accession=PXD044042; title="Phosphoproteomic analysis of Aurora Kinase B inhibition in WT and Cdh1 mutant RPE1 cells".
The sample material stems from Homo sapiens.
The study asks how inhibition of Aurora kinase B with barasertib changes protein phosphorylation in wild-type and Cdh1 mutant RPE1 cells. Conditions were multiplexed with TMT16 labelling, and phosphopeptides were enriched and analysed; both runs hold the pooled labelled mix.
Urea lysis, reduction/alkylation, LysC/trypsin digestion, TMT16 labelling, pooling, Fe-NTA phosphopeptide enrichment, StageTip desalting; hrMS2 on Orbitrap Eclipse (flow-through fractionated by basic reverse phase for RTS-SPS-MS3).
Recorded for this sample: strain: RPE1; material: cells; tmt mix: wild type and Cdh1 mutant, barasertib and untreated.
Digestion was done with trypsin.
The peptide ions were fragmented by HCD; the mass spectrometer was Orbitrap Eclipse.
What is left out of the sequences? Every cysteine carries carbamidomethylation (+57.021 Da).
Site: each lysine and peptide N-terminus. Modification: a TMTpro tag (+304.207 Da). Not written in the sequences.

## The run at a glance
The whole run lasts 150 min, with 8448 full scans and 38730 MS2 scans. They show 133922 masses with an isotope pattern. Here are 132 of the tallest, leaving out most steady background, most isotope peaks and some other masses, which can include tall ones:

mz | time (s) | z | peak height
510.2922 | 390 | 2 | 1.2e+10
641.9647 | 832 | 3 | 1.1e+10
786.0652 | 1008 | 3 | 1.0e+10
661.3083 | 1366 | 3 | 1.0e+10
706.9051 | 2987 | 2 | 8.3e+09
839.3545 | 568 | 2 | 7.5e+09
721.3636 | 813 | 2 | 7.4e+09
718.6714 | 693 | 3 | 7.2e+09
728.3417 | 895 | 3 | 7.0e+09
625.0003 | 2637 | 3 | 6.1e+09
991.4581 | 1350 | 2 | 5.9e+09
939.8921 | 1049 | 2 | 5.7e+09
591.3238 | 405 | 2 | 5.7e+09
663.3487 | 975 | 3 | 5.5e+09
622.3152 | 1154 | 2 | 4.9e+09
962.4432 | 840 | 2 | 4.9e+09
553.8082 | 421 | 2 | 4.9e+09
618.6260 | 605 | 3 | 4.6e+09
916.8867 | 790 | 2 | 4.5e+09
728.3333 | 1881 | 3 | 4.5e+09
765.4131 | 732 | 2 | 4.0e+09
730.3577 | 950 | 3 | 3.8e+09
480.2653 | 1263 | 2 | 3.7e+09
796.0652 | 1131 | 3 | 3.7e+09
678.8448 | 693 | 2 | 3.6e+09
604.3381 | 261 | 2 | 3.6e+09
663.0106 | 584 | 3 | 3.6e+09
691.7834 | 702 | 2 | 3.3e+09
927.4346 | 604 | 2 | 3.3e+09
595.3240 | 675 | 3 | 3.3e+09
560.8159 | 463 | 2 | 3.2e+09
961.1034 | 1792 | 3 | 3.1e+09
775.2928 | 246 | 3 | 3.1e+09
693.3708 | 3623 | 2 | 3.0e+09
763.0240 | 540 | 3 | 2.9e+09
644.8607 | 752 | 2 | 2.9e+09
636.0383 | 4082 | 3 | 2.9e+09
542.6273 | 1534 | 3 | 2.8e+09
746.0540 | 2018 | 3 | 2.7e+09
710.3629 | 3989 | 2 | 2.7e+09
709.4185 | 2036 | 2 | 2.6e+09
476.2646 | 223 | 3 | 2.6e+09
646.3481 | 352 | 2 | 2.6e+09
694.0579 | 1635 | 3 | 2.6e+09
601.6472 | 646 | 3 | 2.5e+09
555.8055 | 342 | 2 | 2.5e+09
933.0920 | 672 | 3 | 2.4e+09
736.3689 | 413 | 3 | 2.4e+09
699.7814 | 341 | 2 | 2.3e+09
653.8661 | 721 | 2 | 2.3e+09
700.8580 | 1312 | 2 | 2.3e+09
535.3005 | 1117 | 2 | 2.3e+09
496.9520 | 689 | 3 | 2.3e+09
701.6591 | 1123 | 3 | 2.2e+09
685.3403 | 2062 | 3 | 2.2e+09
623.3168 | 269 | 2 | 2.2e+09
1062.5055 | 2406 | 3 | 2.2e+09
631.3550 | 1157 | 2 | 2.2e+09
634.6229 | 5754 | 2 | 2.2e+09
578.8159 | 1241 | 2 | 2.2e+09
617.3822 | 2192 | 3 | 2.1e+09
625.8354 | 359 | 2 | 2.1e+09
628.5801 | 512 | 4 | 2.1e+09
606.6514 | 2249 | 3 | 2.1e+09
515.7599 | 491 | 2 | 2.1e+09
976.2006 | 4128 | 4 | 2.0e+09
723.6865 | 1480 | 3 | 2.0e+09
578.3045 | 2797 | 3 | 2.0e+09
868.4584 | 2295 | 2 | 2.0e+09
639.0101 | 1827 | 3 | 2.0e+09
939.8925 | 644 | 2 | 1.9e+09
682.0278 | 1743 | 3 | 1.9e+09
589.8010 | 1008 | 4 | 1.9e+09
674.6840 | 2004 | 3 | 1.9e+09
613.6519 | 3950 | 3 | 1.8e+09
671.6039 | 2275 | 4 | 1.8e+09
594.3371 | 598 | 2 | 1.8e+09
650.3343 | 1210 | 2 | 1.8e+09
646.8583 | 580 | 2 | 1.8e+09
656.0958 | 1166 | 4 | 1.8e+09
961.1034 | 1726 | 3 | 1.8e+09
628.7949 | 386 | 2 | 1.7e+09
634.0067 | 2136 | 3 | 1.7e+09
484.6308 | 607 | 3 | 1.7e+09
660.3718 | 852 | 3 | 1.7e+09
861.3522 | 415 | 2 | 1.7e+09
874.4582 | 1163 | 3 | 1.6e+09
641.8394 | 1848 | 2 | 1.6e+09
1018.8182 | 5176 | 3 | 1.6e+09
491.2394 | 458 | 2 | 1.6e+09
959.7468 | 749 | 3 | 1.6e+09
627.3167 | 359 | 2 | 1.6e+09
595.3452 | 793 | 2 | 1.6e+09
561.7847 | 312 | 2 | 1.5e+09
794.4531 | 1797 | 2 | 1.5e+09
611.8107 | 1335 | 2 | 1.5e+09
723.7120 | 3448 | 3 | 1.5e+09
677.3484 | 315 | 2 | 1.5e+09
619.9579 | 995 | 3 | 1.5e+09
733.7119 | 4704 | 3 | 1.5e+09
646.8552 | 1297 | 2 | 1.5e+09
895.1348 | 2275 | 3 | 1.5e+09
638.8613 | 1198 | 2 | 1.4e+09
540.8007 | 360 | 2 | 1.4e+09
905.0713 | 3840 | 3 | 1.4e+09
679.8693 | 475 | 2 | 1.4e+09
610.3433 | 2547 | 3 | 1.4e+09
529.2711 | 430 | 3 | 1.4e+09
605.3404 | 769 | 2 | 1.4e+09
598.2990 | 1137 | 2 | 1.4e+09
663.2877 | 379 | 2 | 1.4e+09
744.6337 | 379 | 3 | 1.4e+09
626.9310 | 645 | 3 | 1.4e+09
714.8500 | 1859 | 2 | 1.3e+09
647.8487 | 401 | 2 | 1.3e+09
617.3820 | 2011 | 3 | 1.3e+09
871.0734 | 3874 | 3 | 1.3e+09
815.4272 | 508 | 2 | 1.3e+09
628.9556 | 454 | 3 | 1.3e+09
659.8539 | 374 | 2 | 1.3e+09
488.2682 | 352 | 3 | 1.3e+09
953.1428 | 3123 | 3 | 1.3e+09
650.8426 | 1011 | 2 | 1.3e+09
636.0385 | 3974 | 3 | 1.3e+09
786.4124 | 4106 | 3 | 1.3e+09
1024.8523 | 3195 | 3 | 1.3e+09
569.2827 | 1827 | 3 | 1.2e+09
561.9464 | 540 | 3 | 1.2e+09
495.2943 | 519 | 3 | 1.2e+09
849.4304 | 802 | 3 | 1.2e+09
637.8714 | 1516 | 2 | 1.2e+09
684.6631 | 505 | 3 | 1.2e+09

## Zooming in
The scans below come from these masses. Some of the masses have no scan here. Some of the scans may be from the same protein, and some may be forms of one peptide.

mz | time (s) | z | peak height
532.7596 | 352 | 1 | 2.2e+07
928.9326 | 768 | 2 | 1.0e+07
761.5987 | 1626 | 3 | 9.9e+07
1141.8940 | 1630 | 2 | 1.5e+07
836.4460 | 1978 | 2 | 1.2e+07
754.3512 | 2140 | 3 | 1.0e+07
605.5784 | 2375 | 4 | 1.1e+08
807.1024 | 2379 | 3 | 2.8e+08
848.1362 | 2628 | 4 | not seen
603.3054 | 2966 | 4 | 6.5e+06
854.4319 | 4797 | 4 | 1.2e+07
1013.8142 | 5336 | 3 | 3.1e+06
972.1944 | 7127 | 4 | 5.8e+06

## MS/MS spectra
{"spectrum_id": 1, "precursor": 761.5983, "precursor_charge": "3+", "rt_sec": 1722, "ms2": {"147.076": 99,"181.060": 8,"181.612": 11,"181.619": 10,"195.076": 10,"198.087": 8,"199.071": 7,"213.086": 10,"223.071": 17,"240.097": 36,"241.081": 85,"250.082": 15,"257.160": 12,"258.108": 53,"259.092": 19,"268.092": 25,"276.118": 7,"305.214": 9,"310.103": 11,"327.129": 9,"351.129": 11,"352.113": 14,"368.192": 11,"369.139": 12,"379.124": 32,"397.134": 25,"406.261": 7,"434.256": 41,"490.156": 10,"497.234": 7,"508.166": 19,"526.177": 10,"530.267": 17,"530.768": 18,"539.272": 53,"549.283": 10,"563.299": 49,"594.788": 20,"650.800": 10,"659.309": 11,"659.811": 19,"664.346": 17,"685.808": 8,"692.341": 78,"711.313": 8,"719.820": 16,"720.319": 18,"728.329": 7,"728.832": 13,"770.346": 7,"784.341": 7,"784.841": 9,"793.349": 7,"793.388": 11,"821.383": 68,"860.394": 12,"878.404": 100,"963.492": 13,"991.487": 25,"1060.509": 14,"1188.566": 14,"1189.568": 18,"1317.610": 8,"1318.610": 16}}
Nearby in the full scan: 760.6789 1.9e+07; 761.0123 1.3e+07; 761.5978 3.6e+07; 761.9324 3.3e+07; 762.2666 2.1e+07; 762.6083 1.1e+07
Fragment ions: [(147.08, "y1"), (276.12, "y2"), (434.26, "b1"), (563.30, "b2"), (692.34, "b3"), (821.38, "b4"), (878.40, "b5"), (991.49, "b6"), (258.11, "y2-18"), (259.09, "y2-17"), (860.39, "b5-18"), (1060.51, "b7-98"), (1188.57, "b8-98"), (1317.61, "b9-98"), (406.26, "a1"), (664.35, "a3"), (793.39, "a4"), (963.49, "a6"), (305.21, "whole tag"), (1189.57, "b8-98 13C")]
Putative IDs:
  EEEEGIS[Phospho]QES[Phospho]S[Phospho]EEEQ, probability 99%

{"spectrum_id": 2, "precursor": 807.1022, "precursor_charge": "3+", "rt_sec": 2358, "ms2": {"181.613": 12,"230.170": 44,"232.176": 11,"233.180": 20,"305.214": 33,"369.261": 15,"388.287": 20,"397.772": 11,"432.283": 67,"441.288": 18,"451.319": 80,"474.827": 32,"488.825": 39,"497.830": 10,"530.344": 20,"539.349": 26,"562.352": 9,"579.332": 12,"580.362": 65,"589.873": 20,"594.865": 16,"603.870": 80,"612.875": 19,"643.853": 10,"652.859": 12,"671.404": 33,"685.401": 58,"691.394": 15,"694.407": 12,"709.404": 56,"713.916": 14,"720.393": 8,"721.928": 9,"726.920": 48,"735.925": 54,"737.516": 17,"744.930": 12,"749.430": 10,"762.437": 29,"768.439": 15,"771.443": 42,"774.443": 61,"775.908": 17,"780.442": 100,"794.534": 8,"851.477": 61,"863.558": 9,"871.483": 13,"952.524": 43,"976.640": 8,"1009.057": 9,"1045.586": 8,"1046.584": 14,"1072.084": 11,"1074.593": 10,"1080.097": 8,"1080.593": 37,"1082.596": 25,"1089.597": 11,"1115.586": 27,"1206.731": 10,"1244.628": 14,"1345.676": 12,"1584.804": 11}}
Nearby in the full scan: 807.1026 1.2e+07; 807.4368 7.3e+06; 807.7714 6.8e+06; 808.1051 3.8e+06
Fragment ions: [(451.32, "y1"), (580.36, "y2"), (709.40, "y3"), (780.44, "y4"), (851.48, "y5"), (952.52, "y6"), (1115.59, "y7"), (1244.63, "y8"), (1345.68, "y9"), (737.52, "b1"), (369.26, "b1^2+"), (794.53, "b2"), (397.77, "b2^2+"), (652.86, "b6^2+"), (562.35, "y2-18"), (691.39, "y3-18"), (762.44, "y4-18"), (1584.80, "y12-98"), (863.56, "b3-98"), (432.28, "b3-98^2+"), (976.64, "b4-98"), (488.83, "b4-98^2+"), (539.35, "b5-98^2+"), (579.33, "b5-18^2+"), (1206.73, "b6-98"), (603.87, "b6-98^2+"), (643.85, "b6-18^2+"), (685.40, "b7-98^2+"), (735.93, "b8-98^2+"), (775.91, "b8-18^2+"), (771.44, "b9-98^2+"), (871.48, "b11-98^2+"), (774.44, "parent-98^3+"), (305.21, "whole tag")]
Putative IDs:
  KGS[Phospho]ITEYTAAEEK, probability 98%

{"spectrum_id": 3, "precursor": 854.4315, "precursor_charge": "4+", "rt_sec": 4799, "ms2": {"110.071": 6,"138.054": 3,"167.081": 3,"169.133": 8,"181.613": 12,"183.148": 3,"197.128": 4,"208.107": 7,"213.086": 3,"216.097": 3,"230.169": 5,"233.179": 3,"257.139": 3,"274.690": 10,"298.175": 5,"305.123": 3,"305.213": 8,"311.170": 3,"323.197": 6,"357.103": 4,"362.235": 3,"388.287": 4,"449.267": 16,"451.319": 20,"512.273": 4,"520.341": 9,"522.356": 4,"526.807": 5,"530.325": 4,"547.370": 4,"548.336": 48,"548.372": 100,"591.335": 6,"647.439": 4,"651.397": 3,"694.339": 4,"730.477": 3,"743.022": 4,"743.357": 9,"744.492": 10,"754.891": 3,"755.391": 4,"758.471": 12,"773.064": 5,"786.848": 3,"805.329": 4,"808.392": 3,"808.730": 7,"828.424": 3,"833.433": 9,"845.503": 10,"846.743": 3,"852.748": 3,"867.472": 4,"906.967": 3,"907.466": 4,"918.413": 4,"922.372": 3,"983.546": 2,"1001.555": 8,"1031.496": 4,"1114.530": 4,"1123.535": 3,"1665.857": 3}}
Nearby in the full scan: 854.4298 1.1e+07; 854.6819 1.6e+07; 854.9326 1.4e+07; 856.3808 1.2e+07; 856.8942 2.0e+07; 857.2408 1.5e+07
Fragment ions: [(451.32, "y1"), (362.24, "b1"), (449.27, "b2"), (548.34, "b3"), (828.42, "y4-17"), (530.33, "b3-18"), (520.34, "a3"), (305.21, "whole tag")]
Putative IDs:
  GSVTIY[Phospho]NNKLSEM[Oxidation]ADLENLS[Phospho]K, probability 70%
  GSVT[Phospho]IYNNKLSEM[Oxidation]ADLENLS[Phospho]K, probability 10%
  GSVTIYNNKLS[Phospho]EM[Oxidation]ADLENLS[Phospho]K, probability 5%
The fragments leave the site open.

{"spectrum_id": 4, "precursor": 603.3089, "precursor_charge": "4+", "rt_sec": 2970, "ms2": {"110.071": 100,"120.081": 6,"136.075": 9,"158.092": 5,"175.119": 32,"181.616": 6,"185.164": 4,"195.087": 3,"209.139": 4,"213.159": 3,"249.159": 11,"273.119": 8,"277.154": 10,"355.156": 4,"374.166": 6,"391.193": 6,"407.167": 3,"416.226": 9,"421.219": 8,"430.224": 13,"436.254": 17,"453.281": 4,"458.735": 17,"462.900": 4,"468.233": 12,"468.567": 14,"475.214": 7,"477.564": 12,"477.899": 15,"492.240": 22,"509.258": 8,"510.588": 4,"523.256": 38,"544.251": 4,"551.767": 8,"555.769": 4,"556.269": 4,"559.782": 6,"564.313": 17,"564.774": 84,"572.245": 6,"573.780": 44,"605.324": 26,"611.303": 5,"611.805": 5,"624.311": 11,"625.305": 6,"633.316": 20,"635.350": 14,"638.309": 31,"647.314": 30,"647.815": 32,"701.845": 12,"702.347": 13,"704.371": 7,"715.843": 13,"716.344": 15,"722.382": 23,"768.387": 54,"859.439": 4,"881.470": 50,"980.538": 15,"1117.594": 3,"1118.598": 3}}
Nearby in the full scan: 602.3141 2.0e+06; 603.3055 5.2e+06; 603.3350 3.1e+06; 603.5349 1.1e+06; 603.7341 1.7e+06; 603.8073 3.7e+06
Fragment ions: [(175.12, "y1"), (391.19, "y3"), (492.24, "y4"), (605.32, "y5"), (768.39, "y6"), (881.47, "y7"), (980.54, "y8"), (1117.59, "y9"), (436.25, "b1"), (564.31, "b2"), (635.35, "b3"), (722.38, "b4"), (859.44, "b5"), (430.22, "b5^2+"), (458.74, "b6^2+"), (523.26, "b7^2+"), (573.78, "b8^2+"), (647.31, "b9^2+"), (715.84, "b10^2+"), (477.56, "b10^3+"), (510.59, "b11^3+"), (158.09, "y1-17"), (273.12, "y2-17"), (374.17, "y3-17"), (475.21, "y4-17"), (704.37, "b4-18"), (421.22, "b5-18^2+"), (564.77, "b8-18^2+"), (638.31, "b9-18^2+"), (185.16, "internal VL-28"), (195.09, "internal HG"), (213.16, "internal VL"), (249.16, "internal LY-28"), (277.15, "internal LY"), (110.07, "immonium H"), (120.08, "immonium F"), (136.08, "immonium Y"), (477.90, "b10^3+ 13C"), (647.82, "b9^2+ 13C"), (716.34, "b10^2+ 13C"), (1118.60, "y9 13C")]
Putative IDs:
  MQASHGETFHVLYLTTDR, probability 99%

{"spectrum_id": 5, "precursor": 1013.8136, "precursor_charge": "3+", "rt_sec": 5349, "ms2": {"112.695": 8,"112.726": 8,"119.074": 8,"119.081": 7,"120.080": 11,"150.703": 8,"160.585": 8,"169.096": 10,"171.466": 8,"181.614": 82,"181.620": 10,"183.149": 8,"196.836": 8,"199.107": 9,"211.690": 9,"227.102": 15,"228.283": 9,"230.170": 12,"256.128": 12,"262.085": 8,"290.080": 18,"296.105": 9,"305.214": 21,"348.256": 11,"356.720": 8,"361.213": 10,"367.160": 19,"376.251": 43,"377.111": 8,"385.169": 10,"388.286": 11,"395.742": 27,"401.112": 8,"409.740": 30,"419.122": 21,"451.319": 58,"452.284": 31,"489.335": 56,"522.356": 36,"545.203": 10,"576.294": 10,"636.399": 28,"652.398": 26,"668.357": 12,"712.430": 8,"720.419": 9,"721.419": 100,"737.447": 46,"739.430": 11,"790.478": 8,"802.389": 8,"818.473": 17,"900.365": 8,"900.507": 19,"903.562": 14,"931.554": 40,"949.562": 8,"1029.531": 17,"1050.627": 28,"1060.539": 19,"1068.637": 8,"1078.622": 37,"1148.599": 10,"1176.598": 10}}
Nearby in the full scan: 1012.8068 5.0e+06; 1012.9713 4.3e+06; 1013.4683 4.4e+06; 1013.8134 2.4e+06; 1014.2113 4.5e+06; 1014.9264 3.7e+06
Fragment ions: [(451.32, "y1"), (522.36, "y2"), (636.40, "y3"), (737.45, "y4"), (900.51, "y5"), (1060.54, "y6"), (376.25, "b1"), (489.34, "b2"), (652.40, "b3"), (1029.53, "b6"), (1176.60, "b7"), (720.42, "y4-17"), (721.42, "b4-98"), (818.47, "b5-98"), (931.55, "b6-98"), (1078.62, "b7-98"), (348.26, "a1"), (1148.60, "a7"), (169.10, "internal PA"), (256.13, "internal PAS"), (262.09, "internal EC-28"), (290.08, "internal EC"), (377.11, "internal SEC"), (385.17, "internal PASE"), (401.11, "internal ECE-18"), (419.12, "internal ECE"), (545.20, "internal PASEC"), (120.08, "immonium F"), (305.21, "whole tag")]
Putative IDs:
  ALYS[Phospho]PLFPASECEECYTNAK as its M+1 isotope, probability 99%

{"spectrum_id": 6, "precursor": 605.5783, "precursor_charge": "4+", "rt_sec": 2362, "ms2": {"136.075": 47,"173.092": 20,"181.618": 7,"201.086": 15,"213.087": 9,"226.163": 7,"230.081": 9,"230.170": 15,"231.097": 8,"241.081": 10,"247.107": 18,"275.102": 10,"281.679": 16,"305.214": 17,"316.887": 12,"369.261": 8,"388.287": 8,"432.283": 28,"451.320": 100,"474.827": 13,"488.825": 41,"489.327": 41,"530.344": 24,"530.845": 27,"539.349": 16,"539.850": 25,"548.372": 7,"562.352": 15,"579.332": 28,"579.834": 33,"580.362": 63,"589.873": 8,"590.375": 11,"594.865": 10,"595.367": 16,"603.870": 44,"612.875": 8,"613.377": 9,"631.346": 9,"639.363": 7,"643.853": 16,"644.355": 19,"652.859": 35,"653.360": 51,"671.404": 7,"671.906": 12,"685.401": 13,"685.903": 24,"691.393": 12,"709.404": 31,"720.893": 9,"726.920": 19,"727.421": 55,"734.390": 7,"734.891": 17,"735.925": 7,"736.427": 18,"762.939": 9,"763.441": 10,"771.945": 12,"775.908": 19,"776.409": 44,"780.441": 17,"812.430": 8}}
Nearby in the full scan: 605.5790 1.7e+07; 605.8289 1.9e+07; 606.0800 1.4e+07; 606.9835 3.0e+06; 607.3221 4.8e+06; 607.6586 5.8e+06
Same neutral mass as scan 2, at another charge and at about the same time. Recurring here: scan 2's b1^2+, b6^2+, y1, y2, y3 and y4.
Fragment ions: [(451.32, "y1"), (226.16, "y1^2+"), (580.36, "y2"), (709.40, "y3"), (780.44, "y4"), (369.26, "b1^2+"), (652.86, "b6^2+"), (734.39, "b7^2+"), (562.35, "y2-18"), (281.68, "y2-18^2+"), (691.39, "y3-18"), (432.28, "b3-98^2+"), (488.83, "b4-98^2+"), (539.35, "b5-98^2+"), (579.33, "b5-18^2+"), (603.87, "b6-98^2+"), (643.85, "b6-18^2+"), (685.40, "b7-98^2+"), (735.93, "b8-98^2+"), (775.91, "b8-18^2+"), (173.09, "internal TA"), (201.09, "internal AE"), (213.09, "internal TE-18"), (231.10, "internal TE"), (136.08, "immonium Y"), (305.21, "whole tag"), (489.33, "b4-98^2+ 13C"), (579.83, "b5-18^2+ 13C"), (644.36, "b6-18^2+ 13C"), (653.36, "b6^2+ 13C")]
Putative IDs:
  KGS[Phospho]ITEYTAAEEK, probability 99%

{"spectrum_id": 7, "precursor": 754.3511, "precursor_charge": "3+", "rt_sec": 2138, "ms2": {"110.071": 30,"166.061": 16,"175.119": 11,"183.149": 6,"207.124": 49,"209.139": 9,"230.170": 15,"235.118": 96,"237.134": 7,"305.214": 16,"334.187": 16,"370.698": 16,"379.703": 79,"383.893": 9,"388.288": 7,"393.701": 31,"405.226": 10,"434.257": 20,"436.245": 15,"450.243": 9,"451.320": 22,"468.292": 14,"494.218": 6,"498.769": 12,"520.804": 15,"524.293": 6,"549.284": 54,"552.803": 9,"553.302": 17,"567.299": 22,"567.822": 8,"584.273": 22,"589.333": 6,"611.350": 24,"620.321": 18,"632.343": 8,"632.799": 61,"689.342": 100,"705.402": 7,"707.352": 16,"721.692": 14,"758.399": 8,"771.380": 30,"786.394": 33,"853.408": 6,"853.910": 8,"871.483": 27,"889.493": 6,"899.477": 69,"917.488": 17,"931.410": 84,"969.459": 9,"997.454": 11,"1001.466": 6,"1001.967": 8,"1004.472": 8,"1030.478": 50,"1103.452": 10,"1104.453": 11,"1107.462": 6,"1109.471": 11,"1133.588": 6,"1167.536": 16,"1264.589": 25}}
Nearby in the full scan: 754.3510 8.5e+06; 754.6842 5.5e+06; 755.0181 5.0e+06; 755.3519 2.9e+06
Fragment ions: [(451.32, "y1"), (611.35, "y2"), (771.38, "y3"), (931.41, "y4"), (1030.48, "y5"), (1167.54, "y6"), (584.27, "y6^2+"), (1264.59, "y7"), (632.80, "y7^2+"), (689.34, "y8^2+"), (434.26, "b1"), (549.28, "b2"), (620.32, "b3"), (997.45, "b6"), (786.39, "b5-98"), (899.48, "b6-98"), (1133.59, "b8-98"), (567.30, "b8-98^2+"), (969.46, "a6"), (721.69, "parent-98^3+"), (207.12, "internal PH-28"), (209.14, "internal HV-28"), (235.12, "internal PH"), (237.13, "internal HV"), (334.19, "internal PHV"), (494.22, "internal PHVC"), (110.07, "immonium H"), (305.21, "whole tag")]
Putative IDs:
  EDAS[Phospho]PLPHVCCCK, probability 99%

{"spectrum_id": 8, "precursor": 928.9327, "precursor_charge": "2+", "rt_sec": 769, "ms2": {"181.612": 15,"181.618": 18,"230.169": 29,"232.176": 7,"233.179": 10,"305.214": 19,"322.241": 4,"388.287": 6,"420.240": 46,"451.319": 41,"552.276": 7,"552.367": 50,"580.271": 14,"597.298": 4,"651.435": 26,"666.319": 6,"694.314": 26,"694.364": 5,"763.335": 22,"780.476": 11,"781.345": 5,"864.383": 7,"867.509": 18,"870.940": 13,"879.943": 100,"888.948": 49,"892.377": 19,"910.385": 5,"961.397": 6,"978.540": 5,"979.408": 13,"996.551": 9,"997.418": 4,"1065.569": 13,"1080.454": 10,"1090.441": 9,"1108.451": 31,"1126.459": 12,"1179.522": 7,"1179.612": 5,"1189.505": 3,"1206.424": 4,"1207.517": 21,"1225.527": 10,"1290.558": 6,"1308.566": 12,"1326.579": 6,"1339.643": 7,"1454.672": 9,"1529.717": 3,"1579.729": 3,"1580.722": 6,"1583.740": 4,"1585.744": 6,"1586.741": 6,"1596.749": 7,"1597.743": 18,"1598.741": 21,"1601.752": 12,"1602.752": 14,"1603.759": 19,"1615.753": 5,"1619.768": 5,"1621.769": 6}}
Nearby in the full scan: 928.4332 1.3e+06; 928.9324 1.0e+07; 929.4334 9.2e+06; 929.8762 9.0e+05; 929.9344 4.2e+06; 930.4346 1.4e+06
Fragment ions: [(451.32, "y1"), (552.37, "y2"), (651.44, "y3"), (780.48, "y4"), (867.51, "y5"), (996.55, "y6"), (420.24, "b1"), (580.27, "b2"), (694.31, "b3"), (1206.42, "b7"), (978.54, "y6-18"), (1065.57, "y7-98"), (1179.61, "y8-98"), (1339.64, "y9-98"), (763.34, "b4-98"), (892.38, "b5-98"), (979.41, "b6-98"), (1108.45, "b7-98"), (1207.52, "b8-98"), (1308.57, "b9-98"), (552.28, "a2"), (666.32, "a3"), (879.94, "parent-98^2+"), (305.21, "whole tag")]
Putative IDs:
  DCNS[Phospho]ESEVTK, probability 75%
  DCNSES[Phospho]EVTK, probability 25%
The fragments leave the site open.

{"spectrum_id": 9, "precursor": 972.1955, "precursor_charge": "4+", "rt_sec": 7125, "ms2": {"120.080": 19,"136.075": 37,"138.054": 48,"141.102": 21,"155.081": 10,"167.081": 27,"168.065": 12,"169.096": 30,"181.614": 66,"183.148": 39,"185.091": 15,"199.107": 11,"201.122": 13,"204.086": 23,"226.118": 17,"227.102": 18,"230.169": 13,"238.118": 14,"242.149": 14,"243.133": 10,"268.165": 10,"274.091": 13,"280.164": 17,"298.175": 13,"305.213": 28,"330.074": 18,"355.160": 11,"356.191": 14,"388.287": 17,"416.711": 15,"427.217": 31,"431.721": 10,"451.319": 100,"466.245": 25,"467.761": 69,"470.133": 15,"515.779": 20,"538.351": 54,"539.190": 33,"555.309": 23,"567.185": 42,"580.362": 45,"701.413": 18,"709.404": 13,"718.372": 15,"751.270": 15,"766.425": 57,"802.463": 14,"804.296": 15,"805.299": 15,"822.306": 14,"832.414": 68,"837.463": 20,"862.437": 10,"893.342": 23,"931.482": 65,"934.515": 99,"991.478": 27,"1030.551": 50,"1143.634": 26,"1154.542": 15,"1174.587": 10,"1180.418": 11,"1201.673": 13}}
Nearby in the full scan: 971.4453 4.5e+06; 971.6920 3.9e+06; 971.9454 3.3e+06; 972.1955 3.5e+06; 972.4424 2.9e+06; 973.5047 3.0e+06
Fragment ions: [(451.32, "y1"), (580.36, "y2"), (709.40, "y3"), (766.43, "y4"), (555.31, "b2"), (934.52, "y6-98"), (467.76, "y6-98^2+"), (356.19, "internal GIQG"), (120.08, "immonium F"), (136.08, "immonium Y"), (305.21, "whole tag")]
Putative IDs:
  SYSTSS[Phospho]PIEEDFEGIQGAFAQPQVS[Phospho]GEEK, probability 40%
  SYSTS[Phospho]SPIEEDFEGIQGAFAQPQVS[Phospho]GEEK, probability 10%
The fragments leave the site open.

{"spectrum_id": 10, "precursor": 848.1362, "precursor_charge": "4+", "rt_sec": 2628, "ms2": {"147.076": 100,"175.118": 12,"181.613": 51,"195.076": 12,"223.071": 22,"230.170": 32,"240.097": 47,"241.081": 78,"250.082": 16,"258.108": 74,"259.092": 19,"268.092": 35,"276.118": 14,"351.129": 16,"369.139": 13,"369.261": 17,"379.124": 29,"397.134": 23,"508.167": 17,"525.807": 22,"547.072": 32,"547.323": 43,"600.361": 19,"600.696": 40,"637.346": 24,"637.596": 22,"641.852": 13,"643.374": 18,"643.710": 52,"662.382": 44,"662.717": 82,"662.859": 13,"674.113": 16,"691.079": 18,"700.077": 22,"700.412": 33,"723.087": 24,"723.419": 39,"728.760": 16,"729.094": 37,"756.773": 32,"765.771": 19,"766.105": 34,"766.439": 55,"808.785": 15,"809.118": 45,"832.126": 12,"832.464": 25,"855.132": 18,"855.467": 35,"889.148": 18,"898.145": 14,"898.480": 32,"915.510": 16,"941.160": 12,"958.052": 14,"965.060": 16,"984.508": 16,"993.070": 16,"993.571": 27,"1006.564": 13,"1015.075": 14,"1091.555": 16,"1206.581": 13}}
Fragment ions: [(147.08, "y1"), (276.12, "y2"), (369.26, "b1^2+"), (600.36, "b7^3+"), (643.37, "b8^3+"), (993.07, "b9^2+"), (662.38, "b9^3+"), (700.08, "b10^3+"), (258.11, "y2-18"), (259.09, "y2-17"), (600.70, "b7^3+ 13C"), (662.72, "b9^3+ 13C"), (700.41, "b10^3+ 13C"), (993.57, "b9^2+ 13C")]
Putative IDs:
  KLEKEEEEGIS[Phospho]QES[Phospho]S[Phospho]EEEQ, probability 40%

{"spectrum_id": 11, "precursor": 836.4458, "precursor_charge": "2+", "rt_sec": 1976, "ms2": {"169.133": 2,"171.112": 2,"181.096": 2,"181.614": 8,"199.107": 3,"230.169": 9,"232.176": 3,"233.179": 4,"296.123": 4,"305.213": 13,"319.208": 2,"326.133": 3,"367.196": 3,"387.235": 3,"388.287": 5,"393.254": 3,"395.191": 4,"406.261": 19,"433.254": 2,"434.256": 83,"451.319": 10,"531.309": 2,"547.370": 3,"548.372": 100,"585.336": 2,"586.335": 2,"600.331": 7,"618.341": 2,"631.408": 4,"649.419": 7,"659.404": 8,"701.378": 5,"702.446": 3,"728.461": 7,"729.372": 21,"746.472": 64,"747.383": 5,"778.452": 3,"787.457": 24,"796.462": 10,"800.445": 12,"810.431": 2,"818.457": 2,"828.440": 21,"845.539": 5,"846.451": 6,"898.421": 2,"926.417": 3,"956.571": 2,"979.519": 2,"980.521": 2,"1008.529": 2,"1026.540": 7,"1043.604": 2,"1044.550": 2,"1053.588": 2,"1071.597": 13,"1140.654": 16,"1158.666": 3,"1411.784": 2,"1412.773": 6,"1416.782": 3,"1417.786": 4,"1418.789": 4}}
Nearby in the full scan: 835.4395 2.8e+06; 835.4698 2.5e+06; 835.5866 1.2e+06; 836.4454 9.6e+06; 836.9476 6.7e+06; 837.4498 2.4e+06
Fragment ions: [(451.32, "y1"), (548.37, "y2"), (649.42, "y3"), (746.47, "y4"), (845.54, "y5"), (434.26, "b1"), (531.31, "b2"), (926.42, "b5"), (631.41, "y3-18"), (728.46, "y4-18"), (956.57, "y6-18"), (1043.60, "y7-98"), (1140.65, "y8-98"), (600.33, "b3-98"), (729.37, "b4-98"), (828.44, "b5-98"), (1026.54, "b7-98"), (406.26, "a1"), (898.42, "a5"), (787.46, "parent-98^2+"), (171.11, "internal PT-28"), (181.10, "internal PT-18"), (199.11, "internal PT"), (305.21, "whole tag")]
Putative IDs:
  EPS[Phospho]EVPTPK, probability 99%

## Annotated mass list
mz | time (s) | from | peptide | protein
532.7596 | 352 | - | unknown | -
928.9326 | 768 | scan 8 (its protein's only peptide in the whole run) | DCNS[Phospho]ESEVTK (site uncertain) | KIAA0232 (rests on one peptide)
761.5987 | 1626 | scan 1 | EEEEGIS[Phospho]QES[Phospho]S[Phospho]EEEQ | HMGA1
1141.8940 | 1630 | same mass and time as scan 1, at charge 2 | EEEEGIS[Phospho]QES[Phospho]S[Phospho]EEEQ | HMGA1
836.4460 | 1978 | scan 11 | EPS[Phospho]EVPTPK | HMGA1
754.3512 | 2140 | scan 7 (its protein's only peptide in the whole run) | EDAS[Phospho]PLPHVCCCK | TSEN2 (rests on one peptide)
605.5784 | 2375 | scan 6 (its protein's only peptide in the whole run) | KGS[Phospho]ITEYTAAEEK | BNIP2 (rests on one peptide)
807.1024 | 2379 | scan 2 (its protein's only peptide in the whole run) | KGS[Phospho]ITEYTAAEEK | BNIP2 (rests on one peptide)
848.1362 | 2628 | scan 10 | KLEKEEEEGIS[Phospho]QES[Phospho]S[Phospho]EEEQ (only a guess) | HMGA1, if the peptide is right
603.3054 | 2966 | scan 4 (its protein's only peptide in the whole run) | MQASHGETFHVLYLTTDR | SEMA7A (rests on one peptide)
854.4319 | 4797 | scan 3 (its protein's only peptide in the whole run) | GSVTIY[Phospho]NNKLSEM[Oxidation]ADLENLS[Phospho]K (site uncertain) | ABCA8 (rests on one peptide)
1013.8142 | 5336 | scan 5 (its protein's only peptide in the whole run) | ALYS[Phospho]PLFPASECEECYTNAK as its M+1 isotope | KIAA0232 (rests on one peptide)
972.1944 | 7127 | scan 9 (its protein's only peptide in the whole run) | SYSTSS[Phospho]PIEEDFEGIQGAFAQPQVS[Phospho]GEEK (only a guess) | TEX14, if the peptide is right (rests on one peptide)

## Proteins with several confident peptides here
- Scans 1 and 11: 2 peptides of High mobility group protein HMG-I/HMG-Y (HMGA1, P17096). These scans cover residues 47-55 and 93-107 of its 107 residues. Scan 10 may belong here too.
- Scans 5 and 8: 2 peptides of Uncharacterized protein KIAA0232 (KIAA0232, Q92628). These scans cover residues 224-233 and 1291-1310 of its 1395 residues.